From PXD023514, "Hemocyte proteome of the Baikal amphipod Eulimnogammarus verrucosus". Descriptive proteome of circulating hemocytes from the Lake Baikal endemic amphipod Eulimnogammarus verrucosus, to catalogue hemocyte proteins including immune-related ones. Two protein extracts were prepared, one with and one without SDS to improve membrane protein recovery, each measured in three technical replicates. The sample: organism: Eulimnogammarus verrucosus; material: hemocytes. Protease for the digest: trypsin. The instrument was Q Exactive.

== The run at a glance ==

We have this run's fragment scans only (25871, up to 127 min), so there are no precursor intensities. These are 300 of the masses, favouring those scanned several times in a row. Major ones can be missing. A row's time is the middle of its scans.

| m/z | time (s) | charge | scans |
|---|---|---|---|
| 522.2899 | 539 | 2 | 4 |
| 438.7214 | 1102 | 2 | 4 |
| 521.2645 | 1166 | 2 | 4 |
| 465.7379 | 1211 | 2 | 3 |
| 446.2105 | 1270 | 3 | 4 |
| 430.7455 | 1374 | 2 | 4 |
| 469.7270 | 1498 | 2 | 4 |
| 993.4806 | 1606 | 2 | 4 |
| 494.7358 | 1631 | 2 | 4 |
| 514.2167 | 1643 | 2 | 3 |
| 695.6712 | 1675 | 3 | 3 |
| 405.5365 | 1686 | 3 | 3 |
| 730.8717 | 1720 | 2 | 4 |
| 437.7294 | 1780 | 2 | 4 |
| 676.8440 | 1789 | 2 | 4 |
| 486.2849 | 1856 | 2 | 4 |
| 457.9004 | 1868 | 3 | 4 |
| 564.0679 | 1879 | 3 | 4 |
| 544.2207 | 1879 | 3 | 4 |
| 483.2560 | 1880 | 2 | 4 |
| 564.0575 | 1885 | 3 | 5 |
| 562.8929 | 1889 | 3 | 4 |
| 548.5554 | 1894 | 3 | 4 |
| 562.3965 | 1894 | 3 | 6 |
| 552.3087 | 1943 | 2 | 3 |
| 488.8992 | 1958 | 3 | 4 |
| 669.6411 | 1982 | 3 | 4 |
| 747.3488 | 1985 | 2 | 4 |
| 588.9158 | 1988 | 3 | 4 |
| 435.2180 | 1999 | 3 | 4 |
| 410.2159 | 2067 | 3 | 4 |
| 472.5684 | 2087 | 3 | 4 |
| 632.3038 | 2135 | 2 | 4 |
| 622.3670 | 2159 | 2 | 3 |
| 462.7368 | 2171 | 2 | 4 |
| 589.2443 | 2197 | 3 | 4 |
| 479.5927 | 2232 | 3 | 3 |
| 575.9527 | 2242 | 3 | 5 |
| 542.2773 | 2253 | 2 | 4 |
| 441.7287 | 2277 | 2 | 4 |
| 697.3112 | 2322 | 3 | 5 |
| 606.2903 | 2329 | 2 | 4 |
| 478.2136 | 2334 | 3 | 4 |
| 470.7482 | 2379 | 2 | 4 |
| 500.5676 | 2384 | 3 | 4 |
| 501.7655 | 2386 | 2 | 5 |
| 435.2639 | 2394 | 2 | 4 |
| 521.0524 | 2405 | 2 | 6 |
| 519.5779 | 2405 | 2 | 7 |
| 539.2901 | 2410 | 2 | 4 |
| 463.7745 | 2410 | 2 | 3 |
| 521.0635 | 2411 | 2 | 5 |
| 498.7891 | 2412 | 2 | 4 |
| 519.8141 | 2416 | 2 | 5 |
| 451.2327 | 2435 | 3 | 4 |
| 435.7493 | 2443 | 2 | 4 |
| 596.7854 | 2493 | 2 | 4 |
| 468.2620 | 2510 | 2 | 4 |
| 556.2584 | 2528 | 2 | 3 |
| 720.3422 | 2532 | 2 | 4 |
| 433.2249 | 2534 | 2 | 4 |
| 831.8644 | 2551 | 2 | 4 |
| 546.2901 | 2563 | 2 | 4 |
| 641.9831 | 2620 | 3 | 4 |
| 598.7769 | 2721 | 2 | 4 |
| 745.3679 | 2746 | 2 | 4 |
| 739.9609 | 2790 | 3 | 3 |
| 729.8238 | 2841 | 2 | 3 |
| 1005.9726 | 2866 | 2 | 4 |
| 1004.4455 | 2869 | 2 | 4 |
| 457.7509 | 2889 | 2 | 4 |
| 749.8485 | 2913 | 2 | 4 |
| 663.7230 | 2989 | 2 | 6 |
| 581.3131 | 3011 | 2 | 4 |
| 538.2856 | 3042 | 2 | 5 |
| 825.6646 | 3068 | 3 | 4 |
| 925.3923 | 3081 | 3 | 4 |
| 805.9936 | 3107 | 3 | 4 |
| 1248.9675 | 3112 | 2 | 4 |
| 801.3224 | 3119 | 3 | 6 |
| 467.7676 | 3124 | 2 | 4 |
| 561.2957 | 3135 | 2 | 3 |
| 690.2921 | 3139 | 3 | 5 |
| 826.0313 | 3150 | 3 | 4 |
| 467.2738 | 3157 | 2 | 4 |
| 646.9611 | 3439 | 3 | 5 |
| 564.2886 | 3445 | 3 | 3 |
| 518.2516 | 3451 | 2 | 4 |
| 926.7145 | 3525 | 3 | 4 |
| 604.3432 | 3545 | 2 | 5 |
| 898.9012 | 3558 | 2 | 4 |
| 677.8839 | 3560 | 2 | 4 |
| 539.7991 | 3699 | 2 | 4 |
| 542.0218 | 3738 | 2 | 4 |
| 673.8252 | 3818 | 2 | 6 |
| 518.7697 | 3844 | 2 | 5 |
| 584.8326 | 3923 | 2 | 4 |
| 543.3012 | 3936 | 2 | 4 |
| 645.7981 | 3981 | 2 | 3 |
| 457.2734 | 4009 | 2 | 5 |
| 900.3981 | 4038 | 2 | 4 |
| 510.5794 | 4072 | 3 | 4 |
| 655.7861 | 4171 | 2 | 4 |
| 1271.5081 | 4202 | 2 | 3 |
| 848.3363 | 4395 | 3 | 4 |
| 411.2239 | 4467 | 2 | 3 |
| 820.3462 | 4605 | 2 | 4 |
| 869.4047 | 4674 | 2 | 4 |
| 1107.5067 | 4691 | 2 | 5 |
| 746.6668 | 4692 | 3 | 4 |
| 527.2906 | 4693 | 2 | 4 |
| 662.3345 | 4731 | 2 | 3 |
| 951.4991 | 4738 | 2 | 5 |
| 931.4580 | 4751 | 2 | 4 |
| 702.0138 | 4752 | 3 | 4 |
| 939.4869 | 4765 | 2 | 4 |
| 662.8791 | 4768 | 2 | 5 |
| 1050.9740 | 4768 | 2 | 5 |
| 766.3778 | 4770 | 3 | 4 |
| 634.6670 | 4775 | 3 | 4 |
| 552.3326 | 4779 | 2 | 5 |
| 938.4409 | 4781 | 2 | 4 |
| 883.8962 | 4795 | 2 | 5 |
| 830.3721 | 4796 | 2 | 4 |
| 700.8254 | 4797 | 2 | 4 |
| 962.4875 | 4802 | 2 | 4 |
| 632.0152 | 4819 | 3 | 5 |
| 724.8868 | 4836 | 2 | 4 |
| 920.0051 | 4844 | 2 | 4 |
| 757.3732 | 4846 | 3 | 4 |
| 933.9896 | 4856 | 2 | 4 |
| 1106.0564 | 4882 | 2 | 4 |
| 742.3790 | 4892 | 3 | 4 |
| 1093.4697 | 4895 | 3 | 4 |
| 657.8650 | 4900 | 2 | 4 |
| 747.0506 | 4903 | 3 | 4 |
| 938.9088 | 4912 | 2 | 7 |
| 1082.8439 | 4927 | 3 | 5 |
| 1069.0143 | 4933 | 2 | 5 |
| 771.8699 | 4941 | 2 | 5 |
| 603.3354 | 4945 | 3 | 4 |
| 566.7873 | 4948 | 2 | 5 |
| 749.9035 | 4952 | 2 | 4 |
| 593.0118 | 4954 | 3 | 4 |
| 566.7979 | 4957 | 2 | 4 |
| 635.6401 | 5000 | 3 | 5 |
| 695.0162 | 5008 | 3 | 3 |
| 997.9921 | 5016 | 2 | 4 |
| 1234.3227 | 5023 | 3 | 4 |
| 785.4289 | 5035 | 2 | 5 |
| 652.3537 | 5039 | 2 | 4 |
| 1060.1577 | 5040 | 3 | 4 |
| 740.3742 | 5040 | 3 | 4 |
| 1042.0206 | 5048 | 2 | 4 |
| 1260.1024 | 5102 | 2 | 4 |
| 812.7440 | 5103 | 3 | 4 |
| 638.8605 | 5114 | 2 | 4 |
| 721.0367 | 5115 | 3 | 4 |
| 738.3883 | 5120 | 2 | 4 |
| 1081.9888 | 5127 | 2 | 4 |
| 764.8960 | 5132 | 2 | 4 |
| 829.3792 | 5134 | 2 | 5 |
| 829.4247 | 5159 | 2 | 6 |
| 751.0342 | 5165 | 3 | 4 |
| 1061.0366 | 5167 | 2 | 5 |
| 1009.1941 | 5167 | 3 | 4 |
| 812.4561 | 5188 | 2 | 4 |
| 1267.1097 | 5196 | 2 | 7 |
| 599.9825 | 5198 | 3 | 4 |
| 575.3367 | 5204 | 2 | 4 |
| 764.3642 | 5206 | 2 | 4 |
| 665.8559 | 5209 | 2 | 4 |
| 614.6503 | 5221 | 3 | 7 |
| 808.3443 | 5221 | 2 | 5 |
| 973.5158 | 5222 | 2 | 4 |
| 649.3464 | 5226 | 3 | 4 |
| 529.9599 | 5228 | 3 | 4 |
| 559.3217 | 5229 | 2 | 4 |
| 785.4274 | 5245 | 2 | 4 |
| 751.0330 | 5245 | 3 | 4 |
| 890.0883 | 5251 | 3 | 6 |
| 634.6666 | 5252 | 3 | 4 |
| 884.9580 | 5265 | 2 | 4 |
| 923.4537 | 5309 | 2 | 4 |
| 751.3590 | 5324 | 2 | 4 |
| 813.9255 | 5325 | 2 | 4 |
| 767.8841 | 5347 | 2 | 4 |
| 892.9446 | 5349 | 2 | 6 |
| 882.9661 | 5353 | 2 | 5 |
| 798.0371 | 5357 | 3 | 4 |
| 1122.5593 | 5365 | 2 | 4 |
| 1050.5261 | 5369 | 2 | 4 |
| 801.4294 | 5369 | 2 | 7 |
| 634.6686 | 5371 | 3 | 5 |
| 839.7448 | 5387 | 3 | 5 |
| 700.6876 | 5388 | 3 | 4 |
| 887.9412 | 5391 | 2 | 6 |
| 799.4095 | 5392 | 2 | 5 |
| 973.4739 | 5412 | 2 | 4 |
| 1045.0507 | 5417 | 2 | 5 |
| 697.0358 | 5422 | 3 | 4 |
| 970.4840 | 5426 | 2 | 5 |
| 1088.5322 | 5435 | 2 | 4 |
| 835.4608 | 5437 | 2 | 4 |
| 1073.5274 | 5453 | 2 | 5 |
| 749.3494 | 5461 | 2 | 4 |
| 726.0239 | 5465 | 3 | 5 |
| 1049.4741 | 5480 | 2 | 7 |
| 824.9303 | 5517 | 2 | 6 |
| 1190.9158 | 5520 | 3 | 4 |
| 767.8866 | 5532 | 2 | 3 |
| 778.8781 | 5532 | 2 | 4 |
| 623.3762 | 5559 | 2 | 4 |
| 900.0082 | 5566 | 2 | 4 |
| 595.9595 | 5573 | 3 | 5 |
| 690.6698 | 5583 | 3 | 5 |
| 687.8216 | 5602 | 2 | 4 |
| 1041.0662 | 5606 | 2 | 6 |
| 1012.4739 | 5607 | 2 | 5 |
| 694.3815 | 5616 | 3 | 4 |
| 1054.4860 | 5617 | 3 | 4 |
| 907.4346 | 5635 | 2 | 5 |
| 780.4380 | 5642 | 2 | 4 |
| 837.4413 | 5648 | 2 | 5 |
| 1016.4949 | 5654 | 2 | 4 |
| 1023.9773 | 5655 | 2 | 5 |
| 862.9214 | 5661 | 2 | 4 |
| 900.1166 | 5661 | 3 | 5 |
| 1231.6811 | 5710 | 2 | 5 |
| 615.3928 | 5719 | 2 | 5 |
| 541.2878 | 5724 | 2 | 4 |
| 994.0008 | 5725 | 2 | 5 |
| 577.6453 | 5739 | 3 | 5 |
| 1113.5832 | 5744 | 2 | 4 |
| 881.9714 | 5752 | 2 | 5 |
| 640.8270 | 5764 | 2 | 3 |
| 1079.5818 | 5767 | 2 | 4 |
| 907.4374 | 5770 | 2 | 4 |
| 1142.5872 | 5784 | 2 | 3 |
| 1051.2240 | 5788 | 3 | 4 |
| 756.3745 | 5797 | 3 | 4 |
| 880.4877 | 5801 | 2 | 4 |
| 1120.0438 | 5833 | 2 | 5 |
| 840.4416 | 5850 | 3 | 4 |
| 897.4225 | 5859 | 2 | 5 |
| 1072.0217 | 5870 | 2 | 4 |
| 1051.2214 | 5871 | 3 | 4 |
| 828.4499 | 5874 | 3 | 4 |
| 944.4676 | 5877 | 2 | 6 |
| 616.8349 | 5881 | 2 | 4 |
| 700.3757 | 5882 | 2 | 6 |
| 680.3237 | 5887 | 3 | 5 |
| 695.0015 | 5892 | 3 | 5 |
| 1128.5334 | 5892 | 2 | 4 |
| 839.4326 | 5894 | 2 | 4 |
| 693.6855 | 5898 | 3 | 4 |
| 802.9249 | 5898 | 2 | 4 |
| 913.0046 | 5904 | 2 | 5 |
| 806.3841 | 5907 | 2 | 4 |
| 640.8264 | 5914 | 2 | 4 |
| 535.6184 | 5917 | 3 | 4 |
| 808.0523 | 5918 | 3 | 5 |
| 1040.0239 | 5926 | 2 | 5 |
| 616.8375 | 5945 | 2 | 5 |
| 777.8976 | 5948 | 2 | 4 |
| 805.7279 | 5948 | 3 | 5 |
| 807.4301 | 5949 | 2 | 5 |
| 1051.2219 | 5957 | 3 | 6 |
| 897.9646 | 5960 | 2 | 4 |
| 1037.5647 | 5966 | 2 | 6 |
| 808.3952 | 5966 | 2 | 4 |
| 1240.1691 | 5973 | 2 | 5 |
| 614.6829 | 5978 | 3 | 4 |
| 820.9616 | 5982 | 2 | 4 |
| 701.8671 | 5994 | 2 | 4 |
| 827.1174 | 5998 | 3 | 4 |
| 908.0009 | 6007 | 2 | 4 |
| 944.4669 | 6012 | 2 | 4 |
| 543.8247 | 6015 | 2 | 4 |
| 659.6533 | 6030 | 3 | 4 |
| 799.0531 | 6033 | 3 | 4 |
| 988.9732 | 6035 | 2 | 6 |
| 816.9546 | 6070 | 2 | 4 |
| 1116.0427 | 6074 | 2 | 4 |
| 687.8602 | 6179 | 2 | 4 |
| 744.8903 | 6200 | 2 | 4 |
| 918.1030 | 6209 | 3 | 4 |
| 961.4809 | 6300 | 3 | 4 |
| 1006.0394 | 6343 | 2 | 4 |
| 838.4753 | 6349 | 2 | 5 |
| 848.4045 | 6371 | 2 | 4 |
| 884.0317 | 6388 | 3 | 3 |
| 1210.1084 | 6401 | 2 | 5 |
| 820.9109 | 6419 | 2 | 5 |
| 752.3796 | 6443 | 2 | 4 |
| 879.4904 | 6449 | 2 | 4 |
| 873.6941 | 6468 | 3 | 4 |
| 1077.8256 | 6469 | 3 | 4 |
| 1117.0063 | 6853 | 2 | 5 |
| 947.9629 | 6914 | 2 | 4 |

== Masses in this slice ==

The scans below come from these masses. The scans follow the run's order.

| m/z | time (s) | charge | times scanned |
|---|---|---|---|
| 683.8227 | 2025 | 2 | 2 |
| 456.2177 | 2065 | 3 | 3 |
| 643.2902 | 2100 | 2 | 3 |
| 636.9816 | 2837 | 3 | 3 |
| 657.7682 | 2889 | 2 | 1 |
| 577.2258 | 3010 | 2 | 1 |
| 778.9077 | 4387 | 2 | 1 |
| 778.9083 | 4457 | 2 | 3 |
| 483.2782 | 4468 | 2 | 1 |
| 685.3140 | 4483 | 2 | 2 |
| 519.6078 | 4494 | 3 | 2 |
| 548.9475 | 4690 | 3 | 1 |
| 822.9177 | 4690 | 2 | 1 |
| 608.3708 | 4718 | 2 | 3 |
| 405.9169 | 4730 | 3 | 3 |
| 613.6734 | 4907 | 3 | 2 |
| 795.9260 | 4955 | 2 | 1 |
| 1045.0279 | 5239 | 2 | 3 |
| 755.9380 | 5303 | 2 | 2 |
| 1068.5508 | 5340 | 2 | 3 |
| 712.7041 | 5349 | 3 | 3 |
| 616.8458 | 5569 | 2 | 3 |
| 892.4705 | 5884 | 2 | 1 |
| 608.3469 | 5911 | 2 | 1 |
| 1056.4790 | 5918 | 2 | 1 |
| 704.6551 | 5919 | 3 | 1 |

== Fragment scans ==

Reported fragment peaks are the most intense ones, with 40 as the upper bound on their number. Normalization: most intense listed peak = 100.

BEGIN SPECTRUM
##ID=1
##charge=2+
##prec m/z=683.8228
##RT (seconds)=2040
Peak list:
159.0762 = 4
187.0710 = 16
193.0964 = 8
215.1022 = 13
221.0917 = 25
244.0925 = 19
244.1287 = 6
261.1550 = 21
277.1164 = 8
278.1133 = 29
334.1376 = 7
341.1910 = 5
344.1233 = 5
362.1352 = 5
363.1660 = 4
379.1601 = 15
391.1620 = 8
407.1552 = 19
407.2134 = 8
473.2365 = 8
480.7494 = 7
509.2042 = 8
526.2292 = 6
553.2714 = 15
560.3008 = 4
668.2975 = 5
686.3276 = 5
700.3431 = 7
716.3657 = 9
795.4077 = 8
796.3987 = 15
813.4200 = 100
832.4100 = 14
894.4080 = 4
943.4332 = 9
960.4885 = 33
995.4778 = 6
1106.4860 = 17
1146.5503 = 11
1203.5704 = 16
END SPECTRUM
Likeliest peptide: YGGEFPSRPDNK (prob. 99%)
What each peak is:
- 159.08: internal GE-CO
- 187.07: internal GE
- 193.10: a2
- 221.09: b2
- 244.09: internal GGE
- 244.13: y2-NH3
- 261.16: y2
- 277.12: internal EF
- 278.11: b3
- 334.14: internal GEF
- 341.19: internal PSR
- 379.16: a4
- 391.16: internal GGEF
- 407.16: b4
- 407.21: y7 2+
- 473.24: y4
- 480.75: y8 2+
- 553.27: internal PSRPD
- 716.37: y6
- 795.41: y7-H2O
- 796.40: y7-NH3
- 813.42: y7
- 894.41: b8
- 960.49: y8
- 1106.49: b10
- 1146.55: y10
- 1203.57: y11

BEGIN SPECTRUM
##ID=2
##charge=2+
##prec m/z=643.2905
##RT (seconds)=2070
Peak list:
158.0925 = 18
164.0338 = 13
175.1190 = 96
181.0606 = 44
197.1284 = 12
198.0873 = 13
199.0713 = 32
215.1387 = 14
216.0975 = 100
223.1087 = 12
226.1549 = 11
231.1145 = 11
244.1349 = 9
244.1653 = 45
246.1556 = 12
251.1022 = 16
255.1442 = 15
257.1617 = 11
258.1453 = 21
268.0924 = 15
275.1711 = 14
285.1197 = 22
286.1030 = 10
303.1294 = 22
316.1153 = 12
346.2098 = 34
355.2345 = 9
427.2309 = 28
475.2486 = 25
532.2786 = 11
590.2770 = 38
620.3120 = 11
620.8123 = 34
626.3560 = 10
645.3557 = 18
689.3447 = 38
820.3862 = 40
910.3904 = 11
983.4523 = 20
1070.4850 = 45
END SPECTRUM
Likeliest peptide: SQSYMVDEAQK (prob. 99%)
What each peak is:
- 198.09: b2-H2O
- 199.07: b2-NH3
- 216.10: b2
- 223.11: internal SY-CO
- 231.11: internal MV
- 251.10: internal SY
- 257.16: y2-H2O
- 258.15: y2-NH3
- 275.17: y2
- 285.12: b3-H2O
- 286.10: b3-NH3
- 303.13: b3
- 316.12: internal DEA
- 346.21: y3
- 475.25: y4
- 590.28: y5
- 689.34: y6
- 820.39: y7
- 983.45: y8
- 1070.49: y9

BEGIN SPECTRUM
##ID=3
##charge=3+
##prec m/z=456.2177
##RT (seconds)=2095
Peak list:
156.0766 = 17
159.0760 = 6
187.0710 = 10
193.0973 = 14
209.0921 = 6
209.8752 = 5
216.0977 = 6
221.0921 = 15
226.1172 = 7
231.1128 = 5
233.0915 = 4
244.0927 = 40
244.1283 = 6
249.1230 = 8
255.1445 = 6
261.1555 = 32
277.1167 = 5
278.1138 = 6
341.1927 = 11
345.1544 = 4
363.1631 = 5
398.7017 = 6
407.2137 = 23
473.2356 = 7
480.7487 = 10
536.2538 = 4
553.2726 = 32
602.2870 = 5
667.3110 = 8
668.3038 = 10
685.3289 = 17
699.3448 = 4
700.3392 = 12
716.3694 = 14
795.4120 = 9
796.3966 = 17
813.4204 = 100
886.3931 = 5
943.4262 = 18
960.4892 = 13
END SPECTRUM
Same neutral mass as scan 1, in a different charge state. The peaks in common include that scan's b3, y2, y4, y6, y7, y7 2+, y8 and y8 2+.
Likeliest peptide: YGGEFPSRPDNK (prob. 99%)
What each peak is:
- 159.08: internal GE-CO
- 187.07: internal GE
- 193.10: a2
- 221.09: b2
- 244.09: internal GGE
- 244.13: y2-NH3
- 249.12: internal EF-CO
- 261.16: y2
- 277.12: internal EF
- 278.11: b3
- 341.19: internal PSR
- 398.70: y7-NH3 2+
- 407.21: y7 2+
- 473.24: y4
- 480.75: y8 2+
- 553.27: internal PSRPD
- 602.29: y11 2+
- 667.31: internal PSRPDN
- 699.34: y6-NH3
- 716.37: y6
- 795.41: y7-H2O
- 796.40: y7-NH3
- 813.42: y7
- 960.49: y8

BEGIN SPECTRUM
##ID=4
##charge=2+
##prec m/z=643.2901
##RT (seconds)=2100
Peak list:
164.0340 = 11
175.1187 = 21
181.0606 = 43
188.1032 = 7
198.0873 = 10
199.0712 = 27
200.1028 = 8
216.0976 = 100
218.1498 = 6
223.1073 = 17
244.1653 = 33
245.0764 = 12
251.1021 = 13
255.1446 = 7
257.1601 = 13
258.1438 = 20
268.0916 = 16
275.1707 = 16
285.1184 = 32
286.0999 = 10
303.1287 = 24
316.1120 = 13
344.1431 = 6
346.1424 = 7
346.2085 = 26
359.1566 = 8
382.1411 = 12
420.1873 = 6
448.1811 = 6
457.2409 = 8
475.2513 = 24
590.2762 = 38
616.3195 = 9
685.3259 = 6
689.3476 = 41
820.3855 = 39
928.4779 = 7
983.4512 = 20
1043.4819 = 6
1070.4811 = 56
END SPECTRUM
The same precursor as scan 2. The peaks in common include scan 2's y2, y3, y4, y5, y6, y7, y8 and y9.
Likeliest peptide: SQSYMVDEAQK (prob. 99%)
What each peak is:
- 188.10: a2
- 198.09: b2-H2O
- 199.07: b2-NH3
- 200.10: internal AQ
- 216.10: b2
- 223.11: internal SY-CO
- 245.08: internal DE
- 251.10: internal SY
- 257.16: y2-H2O
- 258.14: y2-NH3
- 275.17: y2
- 285.12: b3-H2O
- 286.10: b3-NH3
- 303.13: b3
- 316.11: internal DEA
- 344.14: internal VDE
- 346.14: internal MVD
- 346.21: y3
- 382.14: internal SYM
- 448.18: b4-H2O
- 457.24: y4-H2O
- 475.25: y4
- 590.28: y5
- 689.35: y6
- 820.39: y7
- 983.45: y8
- 1070.48: y9

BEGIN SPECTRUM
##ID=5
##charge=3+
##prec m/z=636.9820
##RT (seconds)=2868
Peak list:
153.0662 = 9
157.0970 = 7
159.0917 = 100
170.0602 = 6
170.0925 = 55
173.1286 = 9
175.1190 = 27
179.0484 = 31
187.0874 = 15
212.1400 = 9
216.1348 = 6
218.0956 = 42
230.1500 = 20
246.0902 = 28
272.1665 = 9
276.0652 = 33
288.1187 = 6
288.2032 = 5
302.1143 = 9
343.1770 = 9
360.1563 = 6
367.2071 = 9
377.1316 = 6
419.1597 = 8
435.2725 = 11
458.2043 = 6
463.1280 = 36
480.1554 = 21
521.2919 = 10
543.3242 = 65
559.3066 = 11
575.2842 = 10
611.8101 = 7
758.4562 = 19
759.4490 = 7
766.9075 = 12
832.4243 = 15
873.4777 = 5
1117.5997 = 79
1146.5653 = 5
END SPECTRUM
Likeliest peptide: NMMGETKPFDSKPGTIR (prob. 99%)
What each peak is:
- 175.12: y1
- 212.14: internal TK-H2O
- 216.13: internal SK
- 218.10: a2
- 230.15: internal TK
- 246.09: b2
- 272.17: y5 2+
- 288.12: internal GET
- 288.20: y2
- 360.16: internal PFD
- 377.13: b3
- 419.16: internal MGET
- 543.32: y5
- 559.31: y10 2+
- 575.28: internal PFDSK
- 758.46: y7
- 766.91: y14 2+
- 832.42: y15 2+
- 873.48: y8
- 1117.60: y10

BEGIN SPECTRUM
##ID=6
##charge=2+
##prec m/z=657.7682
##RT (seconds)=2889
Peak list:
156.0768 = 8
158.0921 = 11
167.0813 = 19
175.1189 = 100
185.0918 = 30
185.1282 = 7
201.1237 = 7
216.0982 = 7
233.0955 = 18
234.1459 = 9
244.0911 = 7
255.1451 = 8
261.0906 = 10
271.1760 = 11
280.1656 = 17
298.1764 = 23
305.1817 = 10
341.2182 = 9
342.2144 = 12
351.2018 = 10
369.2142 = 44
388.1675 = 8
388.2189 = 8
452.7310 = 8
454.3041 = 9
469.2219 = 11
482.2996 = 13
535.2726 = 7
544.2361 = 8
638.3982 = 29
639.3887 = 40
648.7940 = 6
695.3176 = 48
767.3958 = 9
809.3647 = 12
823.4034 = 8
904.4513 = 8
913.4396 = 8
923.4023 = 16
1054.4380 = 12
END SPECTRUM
Likeliest peptide: EMMNNPEYMR (prob. 99%)
What each peak is:
- 158.09: y1-NH3
- 175.12: y1
- 233.10: a2
- 261.09: b2
- 469.22: y3
- 695.32: y5
- 809.36: y6
- 923.40: y7
- 1054.44: y8

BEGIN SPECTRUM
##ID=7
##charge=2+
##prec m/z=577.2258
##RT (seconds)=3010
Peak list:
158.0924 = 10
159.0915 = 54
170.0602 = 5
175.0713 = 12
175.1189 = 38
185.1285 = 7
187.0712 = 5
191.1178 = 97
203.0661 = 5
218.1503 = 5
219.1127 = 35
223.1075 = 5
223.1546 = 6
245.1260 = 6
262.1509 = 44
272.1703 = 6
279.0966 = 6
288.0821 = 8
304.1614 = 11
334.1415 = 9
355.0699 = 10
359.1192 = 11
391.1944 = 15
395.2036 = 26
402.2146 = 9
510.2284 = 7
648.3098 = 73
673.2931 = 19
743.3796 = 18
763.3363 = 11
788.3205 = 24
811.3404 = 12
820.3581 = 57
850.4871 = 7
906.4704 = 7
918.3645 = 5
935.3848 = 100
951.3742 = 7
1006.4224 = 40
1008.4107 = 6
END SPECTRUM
Likeliest peptide: DSYDYDGYR (prob. 99%)
What each peak is:
- 158.09: y1-NH3
- 175.07: a2
- 175.12: y1
- 203.07: b2
- 395.20: y3
- 510.23: y4
- 673.29: y5
- 788.32: y6

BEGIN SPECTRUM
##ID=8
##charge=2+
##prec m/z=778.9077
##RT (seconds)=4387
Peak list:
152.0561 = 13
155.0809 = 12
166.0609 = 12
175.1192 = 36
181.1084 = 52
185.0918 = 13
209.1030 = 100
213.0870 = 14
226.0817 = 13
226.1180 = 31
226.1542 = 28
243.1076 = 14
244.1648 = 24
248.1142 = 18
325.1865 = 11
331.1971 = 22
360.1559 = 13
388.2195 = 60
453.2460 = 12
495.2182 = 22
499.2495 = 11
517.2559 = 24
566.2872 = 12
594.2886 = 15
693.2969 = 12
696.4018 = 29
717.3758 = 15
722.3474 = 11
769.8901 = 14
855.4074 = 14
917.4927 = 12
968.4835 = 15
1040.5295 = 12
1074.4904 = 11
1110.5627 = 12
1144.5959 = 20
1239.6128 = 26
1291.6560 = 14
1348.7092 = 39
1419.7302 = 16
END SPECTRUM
Likeliest peptide: HAGFGGLSLSIEGPSK (prob. 90%)
What each peak is:
- 155.08: internal GP
- 181.11: a2
- 185.09: internal PS
- 209.10: b2
- 248.11: b3-H2O
- 331.20: y3
- 388.22: y4
- 499.25: y5-H2O
- 517.26: y5
- 717.38: y7
- 917.49: y9
- 1348.71: y14

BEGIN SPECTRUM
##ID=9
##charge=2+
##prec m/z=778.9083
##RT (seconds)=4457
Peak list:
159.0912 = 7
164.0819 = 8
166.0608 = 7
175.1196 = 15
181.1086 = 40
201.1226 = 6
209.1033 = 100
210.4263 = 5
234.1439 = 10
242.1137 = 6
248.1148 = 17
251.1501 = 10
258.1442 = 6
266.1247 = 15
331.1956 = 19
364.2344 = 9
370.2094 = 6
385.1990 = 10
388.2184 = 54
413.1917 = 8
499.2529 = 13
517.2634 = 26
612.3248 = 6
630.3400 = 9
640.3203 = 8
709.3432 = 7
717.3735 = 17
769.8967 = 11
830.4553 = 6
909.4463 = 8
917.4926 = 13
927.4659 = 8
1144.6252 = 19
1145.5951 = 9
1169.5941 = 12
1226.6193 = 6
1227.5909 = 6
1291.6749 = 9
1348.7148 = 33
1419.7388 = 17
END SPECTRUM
Same precursor as scan 8. Shared peaks include scan 8's b2, y3, y4, y5, y7, y9 and y14.
Likeliest peptide: HAGFGGLSLSIEGPSK (prob. 99%)
What each peak is:
- 181.11: a2
- 201.12: internal LS
- 209.10: b2
- 234.14: y2
- 242.11: internal GPS
- 248.11: b3-H2O
- 258.14: internal GLS
- 266.12: b3
- 331.20: y3
- 370.21: y4-H2O
- 385.20: a4
- 388.22: y4
- 413.19: b4
- 499.25: y5-H2O
- 517.26: y5
- 612.32: y6-H2O
- 630.34: y6
- 640.32: b7
- 709.34: b8-H2O
- 717.37: y7
- 769.90: precursor-H2O 2+
- 830.46: y8
- 909.45: b10-H2O
- 917.49: y9
- 927.47: b10
- 1144.63: y12
- 1169.59: b12
- 1226.62: b13
- 1291.67: y13
- 1348.71: y14
- 1419.74: y15

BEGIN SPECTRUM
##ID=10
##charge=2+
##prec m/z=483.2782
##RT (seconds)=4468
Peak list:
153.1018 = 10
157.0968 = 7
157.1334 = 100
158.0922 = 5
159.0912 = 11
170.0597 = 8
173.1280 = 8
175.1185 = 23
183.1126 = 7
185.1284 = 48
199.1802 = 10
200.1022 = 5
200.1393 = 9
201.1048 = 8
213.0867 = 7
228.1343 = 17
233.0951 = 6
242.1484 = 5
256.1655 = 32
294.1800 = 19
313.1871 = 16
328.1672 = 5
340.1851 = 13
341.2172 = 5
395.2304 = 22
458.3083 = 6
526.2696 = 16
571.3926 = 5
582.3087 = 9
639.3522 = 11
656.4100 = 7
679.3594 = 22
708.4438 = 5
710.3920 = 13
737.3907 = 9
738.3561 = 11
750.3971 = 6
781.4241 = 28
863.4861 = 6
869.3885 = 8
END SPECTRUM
Likeliest peptide: ALAAIMTFK (prob. 95%)
What each peak is:
- 157.13: a2
- 185.13: b2
- 233.10: internal MT
- 256.17: b3
- 294.18: y2
- 395.23: y3
- 526.27: y4
- 639.35: y5
- 710.39: y6
- 781.42: y7

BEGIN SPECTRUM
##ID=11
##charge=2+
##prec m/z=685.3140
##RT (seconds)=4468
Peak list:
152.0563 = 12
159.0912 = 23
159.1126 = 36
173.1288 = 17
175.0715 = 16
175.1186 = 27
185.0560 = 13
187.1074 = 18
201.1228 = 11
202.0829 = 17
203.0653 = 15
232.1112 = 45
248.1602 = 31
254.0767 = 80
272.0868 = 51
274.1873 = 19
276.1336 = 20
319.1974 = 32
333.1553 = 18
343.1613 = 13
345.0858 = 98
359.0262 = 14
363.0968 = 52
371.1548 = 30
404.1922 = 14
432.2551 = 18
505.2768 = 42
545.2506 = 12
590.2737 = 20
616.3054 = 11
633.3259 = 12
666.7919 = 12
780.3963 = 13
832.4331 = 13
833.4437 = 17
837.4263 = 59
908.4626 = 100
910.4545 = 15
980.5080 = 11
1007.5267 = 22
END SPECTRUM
Likeliest peptide: DSC(cam)VAGFQWATK (prob. 99%)
What each peak is:
- 159.09: imm. W
- 175.07: a2
- 185.06: b2-H2O
- 203.07: b2
- 248.16: y2
- 276.13: internal FQ
- 319.20: y3
- 333.16: internal GFQ
- 345.09: b3-H2O
- 363.10: b3
- 404.19: internal AGFQ
- 505.28: y4
- 616.31: y5-NH3
- 780.40: y6
- 837.43: y7
- 908.46: y8
- 1007.53: y9

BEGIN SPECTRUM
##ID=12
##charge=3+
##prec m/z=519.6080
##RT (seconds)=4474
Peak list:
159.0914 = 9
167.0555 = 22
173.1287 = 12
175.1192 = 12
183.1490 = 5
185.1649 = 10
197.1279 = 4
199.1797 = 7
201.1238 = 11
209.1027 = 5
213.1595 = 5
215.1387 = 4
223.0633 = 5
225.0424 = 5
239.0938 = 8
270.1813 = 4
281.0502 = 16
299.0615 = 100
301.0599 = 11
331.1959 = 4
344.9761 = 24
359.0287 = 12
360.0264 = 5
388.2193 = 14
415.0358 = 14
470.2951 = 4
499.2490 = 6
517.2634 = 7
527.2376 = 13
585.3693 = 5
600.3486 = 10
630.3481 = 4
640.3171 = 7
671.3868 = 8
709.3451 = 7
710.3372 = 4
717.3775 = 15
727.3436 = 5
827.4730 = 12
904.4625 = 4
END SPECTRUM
The same neutral mass as scan 9, in a different charge state and at about the same time. The peaks in common include scan 9's b2, b7, y3, y4, y5, y6 and y7.
Likeliest peptide: HAGFGGLSLSIEGPSK (prob. 99%)
What each peak is:
- 209.10: b2
- 331.20: y3
- 388.22: y4
- 499.25: y5-H2O
- 517.26: y5
- 527.24: b6
- 630.35: y6
- 640.32: b7
- 709.35: b8-H2O
- 717.38: y7
- 727.34: b8

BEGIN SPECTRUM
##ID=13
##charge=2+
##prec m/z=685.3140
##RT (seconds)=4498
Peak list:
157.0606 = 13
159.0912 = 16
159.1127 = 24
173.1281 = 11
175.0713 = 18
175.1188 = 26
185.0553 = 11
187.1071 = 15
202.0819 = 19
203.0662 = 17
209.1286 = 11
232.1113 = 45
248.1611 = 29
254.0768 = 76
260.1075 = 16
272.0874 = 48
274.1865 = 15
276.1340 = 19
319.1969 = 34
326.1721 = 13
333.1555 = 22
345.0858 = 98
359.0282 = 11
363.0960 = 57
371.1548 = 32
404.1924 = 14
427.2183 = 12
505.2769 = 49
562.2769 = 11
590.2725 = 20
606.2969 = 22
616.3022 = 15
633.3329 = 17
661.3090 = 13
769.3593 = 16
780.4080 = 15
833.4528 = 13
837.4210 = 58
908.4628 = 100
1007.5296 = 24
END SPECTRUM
Same precursor as scan 11. The peaks in common include scan 11's b3, y2, y3, y4, y6, y7, y8 and y9.
Likeliest peptide: DSC(cam)VAGFQWATK (prob. 99%)
What each peak is:
- 159.09: imm. W
- 175.07: a2
- 185.06: b2-H2O
- 203.07: b2
- 232.11: internal C(cam)V-CO
- 248.16: y2
- 260.11: internal C(cam)V
- 276.13: internal FQ
- 319.20: y3
- 333.16: internal GFQ
- 345.09: b3-H2O
- 363.10: b3
- 404.19: internal AGFQ
- 505.28: y4
- 616.30: y5-NH3
- 633.33: y5
- 780.41: y6
- 837.42: y7
- 908.46: y8
- 1007.53: y9

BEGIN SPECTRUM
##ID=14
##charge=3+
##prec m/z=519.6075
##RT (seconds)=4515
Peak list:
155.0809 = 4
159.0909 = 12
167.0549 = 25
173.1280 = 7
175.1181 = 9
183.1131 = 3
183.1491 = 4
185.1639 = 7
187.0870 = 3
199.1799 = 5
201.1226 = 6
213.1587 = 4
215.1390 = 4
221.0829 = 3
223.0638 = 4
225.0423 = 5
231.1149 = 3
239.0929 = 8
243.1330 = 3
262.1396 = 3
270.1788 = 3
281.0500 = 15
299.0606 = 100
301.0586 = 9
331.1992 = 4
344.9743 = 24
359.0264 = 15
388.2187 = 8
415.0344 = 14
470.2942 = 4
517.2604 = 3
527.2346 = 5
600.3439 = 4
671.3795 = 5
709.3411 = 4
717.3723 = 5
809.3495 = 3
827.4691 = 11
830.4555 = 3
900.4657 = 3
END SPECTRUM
The same neutral mass as scan 8, in a different charge state, but 2 min later. Shared peaks include scan 8's y3, y4, y5 and y7.
Likeliest peptide: HAGFGGLSLSIEGPSK (prob. 90%)
What each peak is:
- 331.20: y3
- 388.22: y4
- 517.26: y5
- 527.23: b6
- 709.34: b8-H2O
- 717.37: y7
- 830.46: y8
- 900.47: y9-NH3

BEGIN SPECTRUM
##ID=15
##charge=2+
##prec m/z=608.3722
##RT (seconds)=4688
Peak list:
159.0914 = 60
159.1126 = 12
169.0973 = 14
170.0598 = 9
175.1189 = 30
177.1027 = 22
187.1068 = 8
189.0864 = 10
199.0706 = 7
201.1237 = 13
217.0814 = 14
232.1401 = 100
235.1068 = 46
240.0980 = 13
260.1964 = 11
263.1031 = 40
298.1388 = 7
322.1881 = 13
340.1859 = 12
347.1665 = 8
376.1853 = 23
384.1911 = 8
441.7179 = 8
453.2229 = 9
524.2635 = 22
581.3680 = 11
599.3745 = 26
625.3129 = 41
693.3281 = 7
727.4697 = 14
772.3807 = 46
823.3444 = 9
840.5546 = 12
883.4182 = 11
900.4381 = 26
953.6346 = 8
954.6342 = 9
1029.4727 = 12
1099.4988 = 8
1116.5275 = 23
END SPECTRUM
Likeliest peptide: DFLLKPEILK (prob. 99%)
What each peak is:
- 235.11: a2
- 260.20: y2
- 263.10: b2
- 340.19: internal PEI
- 376.19: b3
- 581.37: y5-H2O
- 599.37: y5
- 727.47: y6
- 840.55: y7
- 953.63: y8
- 954.63: y8 iso1

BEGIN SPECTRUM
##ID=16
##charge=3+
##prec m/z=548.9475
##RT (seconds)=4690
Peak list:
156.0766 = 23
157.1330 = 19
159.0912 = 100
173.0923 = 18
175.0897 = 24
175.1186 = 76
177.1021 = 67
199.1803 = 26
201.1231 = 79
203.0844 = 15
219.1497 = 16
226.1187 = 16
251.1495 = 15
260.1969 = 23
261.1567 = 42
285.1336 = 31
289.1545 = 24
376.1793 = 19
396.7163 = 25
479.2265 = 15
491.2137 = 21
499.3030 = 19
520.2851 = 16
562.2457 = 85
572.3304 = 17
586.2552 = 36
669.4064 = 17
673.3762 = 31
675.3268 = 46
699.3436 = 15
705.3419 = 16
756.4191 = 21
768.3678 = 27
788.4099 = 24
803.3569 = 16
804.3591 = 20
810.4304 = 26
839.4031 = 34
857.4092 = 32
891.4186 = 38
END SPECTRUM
Likeliest peptide: FHTEALSALLADDNK (prob. 99%)
What each peak is:
- 261.16: y2
- 285.13: b2
- 376.18: y3
- 491.21: y4
- 562.25: y5
- 586.26: b5
- 675.33: y6
- 699.34: b6
- 768.37: b7-H2O
- 788.41: y7
- 839.40: b8-H2O
- 857.41: b8

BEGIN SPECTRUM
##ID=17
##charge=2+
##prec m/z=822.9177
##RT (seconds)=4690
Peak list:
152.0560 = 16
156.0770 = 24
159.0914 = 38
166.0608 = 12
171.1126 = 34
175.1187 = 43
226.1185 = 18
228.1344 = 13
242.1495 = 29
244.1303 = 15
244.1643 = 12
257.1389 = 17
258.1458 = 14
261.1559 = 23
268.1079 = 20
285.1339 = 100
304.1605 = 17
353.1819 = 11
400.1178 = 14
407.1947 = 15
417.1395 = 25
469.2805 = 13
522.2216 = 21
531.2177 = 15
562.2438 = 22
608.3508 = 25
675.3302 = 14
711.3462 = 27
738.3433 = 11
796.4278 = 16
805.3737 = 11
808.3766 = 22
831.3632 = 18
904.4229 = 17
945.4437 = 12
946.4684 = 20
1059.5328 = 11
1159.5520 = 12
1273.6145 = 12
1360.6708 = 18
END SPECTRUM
Same neutral mass as scan 16, at another charge and at about the same time. Recurring here: that scan's b2, y2, y5 and y6.
Likeliest peptide: FHTEALSALLADDNK (prob. 80%)
What each peak is:
- 244.13: y2-NH3
- 257.14: a2
- 261.16: y2
- 285.13: b2
- 562.24: y5
- 675.33: y6
- 946.47: y9
- 1360.67: y13

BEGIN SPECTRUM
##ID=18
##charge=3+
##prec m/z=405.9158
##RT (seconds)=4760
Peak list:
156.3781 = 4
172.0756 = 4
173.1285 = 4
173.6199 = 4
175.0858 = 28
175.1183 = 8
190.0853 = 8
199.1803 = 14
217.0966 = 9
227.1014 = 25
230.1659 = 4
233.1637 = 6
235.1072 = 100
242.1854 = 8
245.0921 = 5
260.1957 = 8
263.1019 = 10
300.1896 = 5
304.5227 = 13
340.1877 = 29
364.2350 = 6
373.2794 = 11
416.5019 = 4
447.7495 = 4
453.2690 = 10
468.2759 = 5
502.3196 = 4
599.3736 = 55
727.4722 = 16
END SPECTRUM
Same neutral mass as scan 15, in a different charge state. Recurring here: scan 15's b2, y2, y5 and y6.
Likeliest peptide: DFLLKPEILK (prob. 99%)
What each peak is:
- 227.10: internal PE
- 235.11: a2
- 242.19: y2-H2O
- 245.09: b2-H2O
- 260.20: y2
- 263.10: b2
- 300.19: y5 2+
- 340.19: internal PEI
- 364.24: y6 2+
- 373.28: y3
- 453.27: internal PEIL
- 468.28: internal LKPE
- 502.32: y4
- 599.37: y5
- 727.47: y6

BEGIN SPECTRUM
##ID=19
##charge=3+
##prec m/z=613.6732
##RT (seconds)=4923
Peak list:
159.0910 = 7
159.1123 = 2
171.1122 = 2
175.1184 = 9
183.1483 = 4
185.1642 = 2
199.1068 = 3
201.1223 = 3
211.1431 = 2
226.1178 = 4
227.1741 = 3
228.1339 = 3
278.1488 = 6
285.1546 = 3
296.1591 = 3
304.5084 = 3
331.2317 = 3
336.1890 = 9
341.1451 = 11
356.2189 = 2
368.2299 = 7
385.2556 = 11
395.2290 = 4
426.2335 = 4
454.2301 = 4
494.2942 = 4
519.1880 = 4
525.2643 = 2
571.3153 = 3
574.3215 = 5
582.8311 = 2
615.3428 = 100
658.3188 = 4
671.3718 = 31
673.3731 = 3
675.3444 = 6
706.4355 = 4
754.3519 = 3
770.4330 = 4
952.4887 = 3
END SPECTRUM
Likeliest peptide: VGINYQPPTVVPGADLAK (prob. 90%)
What each peak is:
- 201.12: y2-NH3
- 226.12: internal PGA
- 278.15: internal PPT-H2O
- 285.15: internal GIN
- 296.16: internal PPT
- 331.23: y3
- 336.19: y7 2+
- 341.15: internal PGAD
- 395.23: internal PPTV
- 454.23: internal PGADL
- 494.29: internal PPTVV
- 525.26: internal PGADLA
- 574.32: y6
- 582.83: y12 2+
- 658.32: b6-NH3
- 671.37: y7
- 675.34: b6
- 770.43: y8
- 952.49: b9-H2O

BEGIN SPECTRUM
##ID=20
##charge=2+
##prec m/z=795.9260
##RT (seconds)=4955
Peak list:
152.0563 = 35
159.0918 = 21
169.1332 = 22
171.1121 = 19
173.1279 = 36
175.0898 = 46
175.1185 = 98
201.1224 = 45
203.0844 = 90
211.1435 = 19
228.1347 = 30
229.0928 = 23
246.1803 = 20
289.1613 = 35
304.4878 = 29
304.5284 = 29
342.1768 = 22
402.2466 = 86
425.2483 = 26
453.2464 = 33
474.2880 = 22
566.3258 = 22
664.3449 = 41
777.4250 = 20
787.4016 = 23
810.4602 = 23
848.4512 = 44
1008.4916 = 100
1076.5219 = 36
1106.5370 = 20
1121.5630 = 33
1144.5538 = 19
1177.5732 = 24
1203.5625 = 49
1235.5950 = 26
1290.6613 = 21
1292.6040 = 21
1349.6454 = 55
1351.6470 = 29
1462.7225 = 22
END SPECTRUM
Likeliest peptide: KLNNLC(cam)AIFDINR (prob. 99%)
What each peak is:
- 175.12: y1
- 228.13: internal LN
- 229.09: internal NN
- 289.16: y2
- 342.18: internal LNN
- 402.25: y3
- 453.25: b4-NH3
- 566.33: b5-NH3
- 664.34: y5
- 777.43: y6
- 787.40: precursor-NH3 2+
- 848.45: y7
- 1008.49: y8
- 1121.56: y9
- 1349.65: y11
- 1462.72: y12

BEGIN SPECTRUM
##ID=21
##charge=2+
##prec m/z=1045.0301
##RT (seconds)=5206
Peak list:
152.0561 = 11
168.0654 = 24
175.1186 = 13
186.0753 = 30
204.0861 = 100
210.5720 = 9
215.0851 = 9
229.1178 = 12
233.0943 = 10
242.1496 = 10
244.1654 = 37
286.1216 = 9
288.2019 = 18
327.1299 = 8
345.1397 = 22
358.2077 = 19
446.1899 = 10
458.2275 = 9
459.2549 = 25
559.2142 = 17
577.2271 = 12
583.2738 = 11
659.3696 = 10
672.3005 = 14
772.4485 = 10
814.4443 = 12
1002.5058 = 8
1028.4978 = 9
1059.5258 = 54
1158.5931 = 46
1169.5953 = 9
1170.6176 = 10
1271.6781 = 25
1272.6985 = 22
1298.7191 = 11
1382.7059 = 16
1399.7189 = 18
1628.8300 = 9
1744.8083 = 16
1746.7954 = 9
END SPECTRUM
Likeliest peptide: MTAGTN(deam)IQIVGDDLTVTNPK (prob. 98%)
What each peak is:
- 215.09: b2-H2O
- 229.12: internal N(deam)I
- 233.09: b2
- 242.15: internal IQ
- 244.17: y2
- 286.12: b3-H2O
- 345.14: internal AGTN(deam)
- 358.21: y3
- 459.25: y4
- 559.21: b6-H2O
- 577.23: b6
- 659.37: y6
- 672.30: b7-H2O
- 772.45: y7
- 1002.51: y9
- 1059.53: y10
- 1158.59: y11
- 1271.68: y12
- 1382.71: y13-NH3

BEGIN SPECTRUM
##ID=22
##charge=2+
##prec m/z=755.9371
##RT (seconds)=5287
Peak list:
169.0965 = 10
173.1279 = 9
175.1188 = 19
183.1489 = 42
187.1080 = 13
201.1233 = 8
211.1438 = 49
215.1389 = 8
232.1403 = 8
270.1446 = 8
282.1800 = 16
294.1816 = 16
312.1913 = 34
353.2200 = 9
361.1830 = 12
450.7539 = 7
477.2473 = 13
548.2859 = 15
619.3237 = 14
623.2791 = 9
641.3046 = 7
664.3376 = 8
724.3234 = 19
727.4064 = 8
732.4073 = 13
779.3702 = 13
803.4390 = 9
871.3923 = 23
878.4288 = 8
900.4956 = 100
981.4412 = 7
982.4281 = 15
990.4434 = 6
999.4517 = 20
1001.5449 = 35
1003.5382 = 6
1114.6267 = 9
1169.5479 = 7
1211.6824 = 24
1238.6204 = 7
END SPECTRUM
Likeliest peptide: VSLPLTPALAAC(cam)GLK (prob. 99%)
What each peak is:
- 169.10: b2-H2O
- 173.13: internal SL-CO
- 183.15: internal LP-CO
- 187.11: b2
- 201.12: internal SL
- 211.14: internal LP
- 215.14: internal LT
- 270.14: internal TPA
- 282.18: b3-H2O
- 294.18: internal PLT-H2O
- 312.19: internal PLT
- 353.22: internal PALA
- 450.75: y9 2+
- 477.25: y4
- 548.29: y5
- 619.32: y6
- 732.41: y7
- 803.44: y8
- 900.50: y9
- 1001.54: y10
- 1114.63: y11
- 1211.68: y12

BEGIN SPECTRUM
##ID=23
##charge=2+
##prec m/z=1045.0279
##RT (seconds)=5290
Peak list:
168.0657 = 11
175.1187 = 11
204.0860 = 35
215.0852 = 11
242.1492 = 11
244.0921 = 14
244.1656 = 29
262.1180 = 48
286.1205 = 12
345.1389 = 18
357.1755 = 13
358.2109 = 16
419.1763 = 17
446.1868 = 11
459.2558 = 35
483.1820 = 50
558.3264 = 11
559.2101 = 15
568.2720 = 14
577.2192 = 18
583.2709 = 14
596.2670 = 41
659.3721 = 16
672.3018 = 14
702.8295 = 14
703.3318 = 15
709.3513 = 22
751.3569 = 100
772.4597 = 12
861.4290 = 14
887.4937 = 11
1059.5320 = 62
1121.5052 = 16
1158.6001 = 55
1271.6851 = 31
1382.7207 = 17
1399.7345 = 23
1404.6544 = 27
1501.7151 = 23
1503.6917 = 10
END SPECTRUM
The same precursor as scan 21. Shared peaks include scan 21's y2, y3, y4, y6, y7, y10, y11 and y12.
Likeliest peptide: MTAGTN(deam)IQIVGDDLTVTNPK (prob. 98%)
What each peak is:
- 215.09: b2-H2O
- 242.15: internal IQ
- 244.17: y2
- 286.12: b3-H2O
- 345.14: internal AGTN(deam)
- 357.18: internal N(deam)IQ
- 358.21: y3
- 459.26: y4
- 558.33: y5
- 559.21: b6-H2O
- 659.37: y6
- 672.30: b7-H2O
- 772.46: y7
- 887.49: y8
- 1059.53: y10
- 1158.60: y11
- 1271.69: y12
- 1382.72: y13-NH3
- 1399.73: y13

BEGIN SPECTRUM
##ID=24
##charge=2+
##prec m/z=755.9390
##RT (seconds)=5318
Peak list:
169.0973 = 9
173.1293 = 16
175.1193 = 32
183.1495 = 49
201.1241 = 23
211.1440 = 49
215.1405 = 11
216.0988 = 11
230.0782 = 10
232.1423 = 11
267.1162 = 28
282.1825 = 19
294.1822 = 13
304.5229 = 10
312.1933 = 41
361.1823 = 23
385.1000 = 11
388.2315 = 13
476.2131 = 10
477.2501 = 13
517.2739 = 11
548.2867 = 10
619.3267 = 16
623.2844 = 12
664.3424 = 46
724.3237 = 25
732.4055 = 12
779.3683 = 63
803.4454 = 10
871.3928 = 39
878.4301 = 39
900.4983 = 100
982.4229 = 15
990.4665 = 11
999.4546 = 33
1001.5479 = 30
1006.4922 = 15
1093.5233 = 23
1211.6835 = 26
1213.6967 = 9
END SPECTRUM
The same precursor as scan 22. Recurring here: scan 22's y4, y5, y6, y7, y8, y9, y10 and y12.
Likeliest peptide: VSLPLTPALAAC(cam)GLK (prob. 99%)
What each peak is:
- 169.10: b2-H2O
- 282.18: b3-H2O
- 294.18: internal PLT-H2O
- 312.19: internal PLT
- 477.25: y4
- 548.29: y5
- 619.33: y6
- 732.41: y7
- 803.45: y8
- 900.50: y9
- 1001.55: y10
- 1211.68: y12

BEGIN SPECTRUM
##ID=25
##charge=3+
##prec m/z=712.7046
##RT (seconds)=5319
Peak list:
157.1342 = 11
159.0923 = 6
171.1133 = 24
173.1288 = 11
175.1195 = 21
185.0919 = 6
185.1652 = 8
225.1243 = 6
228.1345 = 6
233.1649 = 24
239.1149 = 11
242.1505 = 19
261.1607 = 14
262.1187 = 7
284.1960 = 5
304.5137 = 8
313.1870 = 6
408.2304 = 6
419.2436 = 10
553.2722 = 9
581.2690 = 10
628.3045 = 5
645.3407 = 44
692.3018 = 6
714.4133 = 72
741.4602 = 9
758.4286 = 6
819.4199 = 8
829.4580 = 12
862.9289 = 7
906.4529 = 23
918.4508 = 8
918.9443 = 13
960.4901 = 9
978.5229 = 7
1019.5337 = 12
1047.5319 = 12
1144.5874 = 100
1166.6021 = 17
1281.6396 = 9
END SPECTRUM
Likeliest peptide: VAIQLNDTHPSMAIPELMR (prob. 99%)
What each peak is:
- 171.11: b2
- 175.12: y1
- 185.09: internal PS
- 228.13: internal LN
- 239.11: internal TH
- 242.15: internal IQ
- 284.20: b3
- 313.19: internal AIQ
- 419.24: y3
- 628.30: y5-NH3
- 645.34: y5
- 758.43: y6
- 829.46: y7
- 862.93: y15 2+
- 918.45: y16-NH3 2+
- 918.94: y16-NH3 2+ iso1
- 960.49: y8
- 1047.53: y9
- 1144.59: y10
- 1281.64: y11

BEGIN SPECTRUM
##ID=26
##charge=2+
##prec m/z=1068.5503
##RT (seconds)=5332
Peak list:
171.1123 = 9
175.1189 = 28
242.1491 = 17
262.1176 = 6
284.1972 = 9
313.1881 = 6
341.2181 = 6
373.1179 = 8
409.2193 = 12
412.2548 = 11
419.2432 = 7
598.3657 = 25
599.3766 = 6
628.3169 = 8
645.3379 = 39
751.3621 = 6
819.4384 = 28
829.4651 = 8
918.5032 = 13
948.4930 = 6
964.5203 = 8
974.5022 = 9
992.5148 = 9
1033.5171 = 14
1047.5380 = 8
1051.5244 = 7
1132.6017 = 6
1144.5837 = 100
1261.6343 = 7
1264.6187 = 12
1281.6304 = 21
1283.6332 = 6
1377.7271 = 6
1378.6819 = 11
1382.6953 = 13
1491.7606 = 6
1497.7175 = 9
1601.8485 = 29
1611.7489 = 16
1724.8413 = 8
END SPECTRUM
Same neutral mass as scan 25, at another charge and at about the same time. Shared peaks include that scan's b3, y1, y3, y5, y7, y9, y10 and y11.
Likeliest peptide: VAIQLNDTHPSMAIPELMR (prob. 99%)
What each peak is:
- 171.11: b2
- 175.12: y1
- 242.15: internal IQ
- 284.20: b3
- 313.19: internal AIQ
- 412.25: b4
- 419.24: y3
- 628.32: y5-NH3
- 645.34: y5
- 829.47: y7
- 964.52: a9
- 974.50: b9-H2O
- 992.51: b9
- 1047.54: y9
- 1144.58: y10
- 1264.62: y11-NH3
- 1281.63: y11
- 1378.68: b13
- 1382.70: y12
- 1491.76: b14
- 1497.72: y13
- 1611.75: y14
- 1724.84: y15

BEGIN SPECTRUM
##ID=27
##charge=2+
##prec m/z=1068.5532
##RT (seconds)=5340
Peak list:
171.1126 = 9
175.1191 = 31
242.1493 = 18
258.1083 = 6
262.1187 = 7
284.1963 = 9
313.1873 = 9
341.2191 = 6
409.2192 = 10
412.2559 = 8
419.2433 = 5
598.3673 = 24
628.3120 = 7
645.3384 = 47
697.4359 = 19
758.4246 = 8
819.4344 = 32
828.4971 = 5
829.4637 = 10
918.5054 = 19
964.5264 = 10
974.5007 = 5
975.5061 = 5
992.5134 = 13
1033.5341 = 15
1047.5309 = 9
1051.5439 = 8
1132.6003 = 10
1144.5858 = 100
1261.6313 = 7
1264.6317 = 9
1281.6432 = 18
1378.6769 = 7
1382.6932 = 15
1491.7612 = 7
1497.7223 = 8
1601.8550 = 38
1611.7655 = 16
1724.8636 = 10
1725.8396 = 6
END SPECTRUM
Same neutral mass as scan 25, at another charge and at about the same time. Shared peaks include scan 25's y1, y3, y5, y6, y7, y9, y10 and y11.
Likeliest peptide: VAIQLNDTHPSMAIPELMR (prob. 99%)
What each peak is:
- 171.11: b2
- 175.12: y1
- 242.15: internal IQ
- 284.20: b3
- 313.19: internal AIQ
- 412.26: b4
- 419.24: y3
- 628.31: y5-NH3
- 645.34: y5
- 758.42: y6
- 829.46: y7
- 964.53: a9
- 974.50: b9-H2O
- 975.51: b9-H2O iso1
- 992.51: b9
- 1047.53: y9
- 1144.59: y10
- 1281.64: y11
- 1378.68: b13
- 1382.69: y12
- 1491.76: b14
- 1497.72: y13
- 1611.77: y14

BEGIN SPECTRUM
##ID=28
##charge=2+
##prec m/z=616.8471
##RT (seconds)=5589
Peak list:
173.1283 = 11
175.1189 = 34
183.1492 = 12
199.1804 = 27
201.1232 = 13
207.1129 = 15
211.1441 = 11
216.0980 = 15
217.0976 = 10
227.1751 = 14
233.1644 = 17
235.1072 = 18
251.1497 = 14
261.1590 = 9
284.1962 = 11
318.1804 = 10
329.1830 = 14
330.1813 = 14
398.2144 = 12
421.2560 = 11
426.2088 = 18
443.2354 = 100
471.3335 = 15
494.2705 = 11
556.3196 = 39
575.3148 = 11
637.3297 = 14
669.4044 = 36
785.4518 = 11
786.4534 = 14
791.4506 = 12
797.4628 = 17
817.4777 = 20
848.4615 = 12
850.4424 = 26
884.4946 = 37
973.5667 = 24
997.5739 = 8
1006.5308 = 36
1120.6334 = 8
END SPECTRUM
Likeliest peptide: LLGVNVTDFVR (prob. 90%)
What each peak is:
- 175.12: y1
- 199.18: a2
- 227.18: b2
- 284.20: b3
- 421.26: y3
- 637.33: y5
- 850.44: y7
- 1006.53: y9

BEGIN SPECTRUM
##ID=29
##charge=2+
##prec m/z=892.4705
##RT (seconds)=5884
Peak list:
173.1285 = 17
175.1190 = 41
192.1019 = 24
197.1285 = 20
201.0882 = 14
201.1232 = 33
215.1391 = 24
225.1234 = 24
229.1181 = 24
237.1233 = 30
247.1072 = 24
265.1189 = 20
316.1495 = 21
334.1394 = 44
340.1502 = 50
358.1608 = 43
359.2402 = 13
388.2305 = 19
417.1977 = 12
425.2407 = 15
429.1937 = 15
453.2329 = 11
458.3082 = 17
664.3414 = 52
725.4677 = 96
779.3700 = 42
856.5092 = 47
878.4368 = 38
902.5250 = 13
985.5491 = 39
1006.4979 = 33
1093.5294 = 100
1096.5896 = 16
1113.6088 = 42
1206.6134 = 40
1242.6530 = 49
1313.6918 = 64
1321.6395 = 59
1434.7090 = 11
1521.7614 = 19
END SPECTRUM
Likeliest peptide: EIDIAEQEMPGIVALR (prob. 99%)
What each peak is:
- 175.12: y1
- 201.09: internal AE
- 201.12: internal ID-CO
- 215.14: a2
- 225.12: b2-H2O
- 229.12: internal ID
- 340.15: b3-H2O
- 358.16: b3
- 359.24: y3
- 453.23: b4-H2O
- 458.31: y4
- 725.47: y7
- 856.51: y8
- 985.55: y9
- 1096.59: y10-NH3
- 1113.61: y10
- 1242.65: y11
- 1313.69: y12

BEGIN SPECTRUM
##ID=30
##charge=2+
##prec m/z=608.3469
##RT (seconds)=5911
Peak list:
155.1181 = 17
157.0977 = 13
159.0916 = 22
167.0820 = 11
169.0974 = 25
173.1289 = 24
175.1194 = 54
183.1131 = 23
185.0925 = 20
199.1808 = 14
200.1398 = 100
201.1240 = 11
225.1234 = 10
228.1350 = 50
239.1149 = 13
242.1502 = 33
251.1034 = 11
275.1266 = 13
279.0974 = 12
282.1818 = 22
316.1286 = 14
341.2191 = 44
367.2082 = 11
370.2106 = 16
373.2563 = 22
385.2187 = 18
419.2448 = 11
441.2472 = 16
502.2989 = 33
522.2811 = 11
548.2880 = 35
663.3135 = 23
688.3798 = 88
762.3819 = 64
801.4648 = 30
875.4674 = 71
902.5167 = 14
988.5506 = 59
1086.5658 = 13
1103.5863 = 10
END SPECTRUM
Likeliest peptide: NLLIVDEIMR (prob. 90%)
What each peak is:
- 175.12: y1
- 200.14: a2
- 228.14: b2
- 341.22: b3
- 419.24: y3
- 548.29: y4
- 663.31: y5
- 762.38: y6
- 875.47: y7
- 988.55: y8

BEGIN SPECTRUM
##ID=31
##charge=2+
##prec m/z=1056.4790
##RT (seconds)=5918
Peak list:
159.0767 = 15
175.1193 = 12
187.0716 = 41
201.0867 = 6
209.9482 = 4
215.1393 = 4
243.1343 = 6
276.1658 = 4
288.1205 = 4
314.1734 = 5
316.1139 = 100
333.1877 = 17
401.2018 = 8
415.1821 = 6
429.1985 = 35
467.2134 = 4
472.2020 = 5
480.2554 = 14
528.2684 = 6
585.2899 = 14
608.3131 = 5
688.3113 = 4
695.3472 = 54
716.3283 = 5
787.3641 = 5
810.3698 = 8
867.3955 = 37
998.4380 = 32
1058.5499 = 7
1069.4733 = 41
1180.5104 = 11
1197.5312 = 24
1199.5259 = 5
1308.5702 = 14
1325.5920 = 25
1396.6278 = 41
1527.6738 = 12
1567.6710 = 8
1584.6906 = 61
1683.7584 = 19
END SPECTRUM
Likeliest peptide: DAEIVGMAQQAMGDSQFGTR (prob. 99%)
What each peak is:
- 159.08: a2
- 175.12: y1
- 187.07: b2
- 201.09: internal AE
- 215.14: internal EI-CO
- 243.13: internal EI
- 276.17: y2
- 288.12: a3
- 314.17: internal AEI
- 316.11: b3
- 333.19: y3
- 401.20: a4
- 429.20: b4
- 480.26: y4
- 528.27: b5
- 585.29: b6
- 608.31: y5
- 695.35: y6
- 716.33: b7
- 787.36: b8
- 810.37: y7
- 867.40: y8
- 998.44: y9
- 1069.47: y10
- 1180.51: y11-NH3
- 1197.53: y11
- 1308.57: y12-NH3
- 1325.59: y12
- 1396.63: y13
- 1527.67: y14
- 1567.67: y15-NH3
- 1584.69: y15
- 1683.76: y16

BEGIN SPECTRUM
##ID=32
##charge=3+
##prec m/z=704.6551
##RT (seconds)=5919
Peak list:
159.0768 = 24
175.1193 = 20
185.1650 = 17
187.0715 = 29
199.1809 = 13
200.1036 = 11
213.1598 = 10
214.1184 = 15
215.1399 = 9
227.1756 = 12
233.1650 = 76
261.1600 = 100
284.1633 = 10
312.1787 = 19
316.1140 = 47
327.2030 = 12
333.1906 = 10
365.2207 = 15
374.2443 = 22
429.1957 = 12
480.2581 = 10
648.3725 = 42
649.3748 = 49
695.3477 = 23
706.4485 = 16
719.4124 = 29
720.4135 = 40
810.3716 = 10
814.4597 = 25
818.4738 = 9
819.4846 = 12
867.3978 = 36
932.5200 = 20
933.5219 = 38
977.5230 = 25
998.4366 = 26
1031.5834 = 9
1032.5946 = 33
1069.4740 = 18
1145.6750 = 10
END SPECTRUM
The same neutral mass as scan 31, at another charge and at about the same time. Shared peaks include that scan's y1, y3, y4, y6, y7, y8, y9 and y10.
Likeliest peptide: DAEIVGMAQQAMGDSQFGTR (prob. 99%)
What each peak is:
- 159.08: a2
- 175.12: y1
- 187.07: b2
- 316.11: b3
- 333.19: y3
- 429.20: b4
- 480.26: y4
- 695.35: y6
- 810.37: y7
- 867.40: y8
- 998.44: y9
- 1069.47: y10

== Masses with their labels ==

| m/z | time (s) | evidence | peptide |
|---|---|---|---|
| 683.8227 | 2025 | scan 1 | YGGEFPSRPDNK |
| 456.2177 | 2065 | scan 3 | YGGEFPSRPDNK |
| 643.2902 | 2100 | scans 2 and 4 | SQSYMVDEAQK |
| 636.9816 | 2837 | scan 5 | NMMGETKPFDSKPGTIR |
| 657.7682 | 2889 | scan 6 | EMMNNPEYMR |
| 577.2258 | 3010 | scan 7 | DSYDYDGYR |
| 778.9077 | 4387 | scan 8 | HAGFGGLSLSIEGPSK |
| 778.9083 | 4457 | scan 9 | HAGFGGLSLSIEGPSK |
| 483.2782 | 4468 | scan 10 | ALAAIMTFK |
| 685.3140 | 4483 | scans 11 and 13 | DSC(cam)VAGFQWATK |
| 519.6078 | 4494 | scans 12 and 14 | HAGFGGLSLSIEGPSK |
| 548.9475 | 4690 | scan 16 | FHTEALSALLADDNK |
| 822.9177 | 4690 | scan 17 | FHTEALSALLADDNK (uncertain) |
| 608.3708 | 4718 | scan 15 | DFLLKPEILK |
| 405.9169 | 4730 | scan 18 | DFLLKPEILK |
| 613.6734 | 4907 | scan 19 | VGINYQPPTVVPGADLAK |
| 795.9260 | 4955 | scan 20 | KLNNLC(cam)AIFDINR |
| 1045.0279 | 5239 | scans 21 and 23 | MTAGTN(deam)IQIVGDDLTVTNPK |
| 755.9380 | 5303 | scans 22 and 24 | VSLPLTPALAAC(cam)GLK |
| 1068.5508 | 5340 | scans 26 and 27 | VAIQLNDTHPSMAIPELMR |
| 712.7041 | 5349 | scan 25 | VAIQLNDTHPSMAIPELMR |
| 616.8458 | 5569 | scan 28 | LLGVNVTDFVR |
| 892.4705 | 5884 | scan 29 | EIDIAEQEMPGIVALR |
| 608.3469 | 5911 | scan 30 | NLLIVDEIMR |
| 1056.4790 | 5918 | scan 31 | DAEIVGMAQQAMGDSQFGTR |
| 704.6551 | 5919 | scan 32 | DAEIVGMAQQAMGDSQFGTR |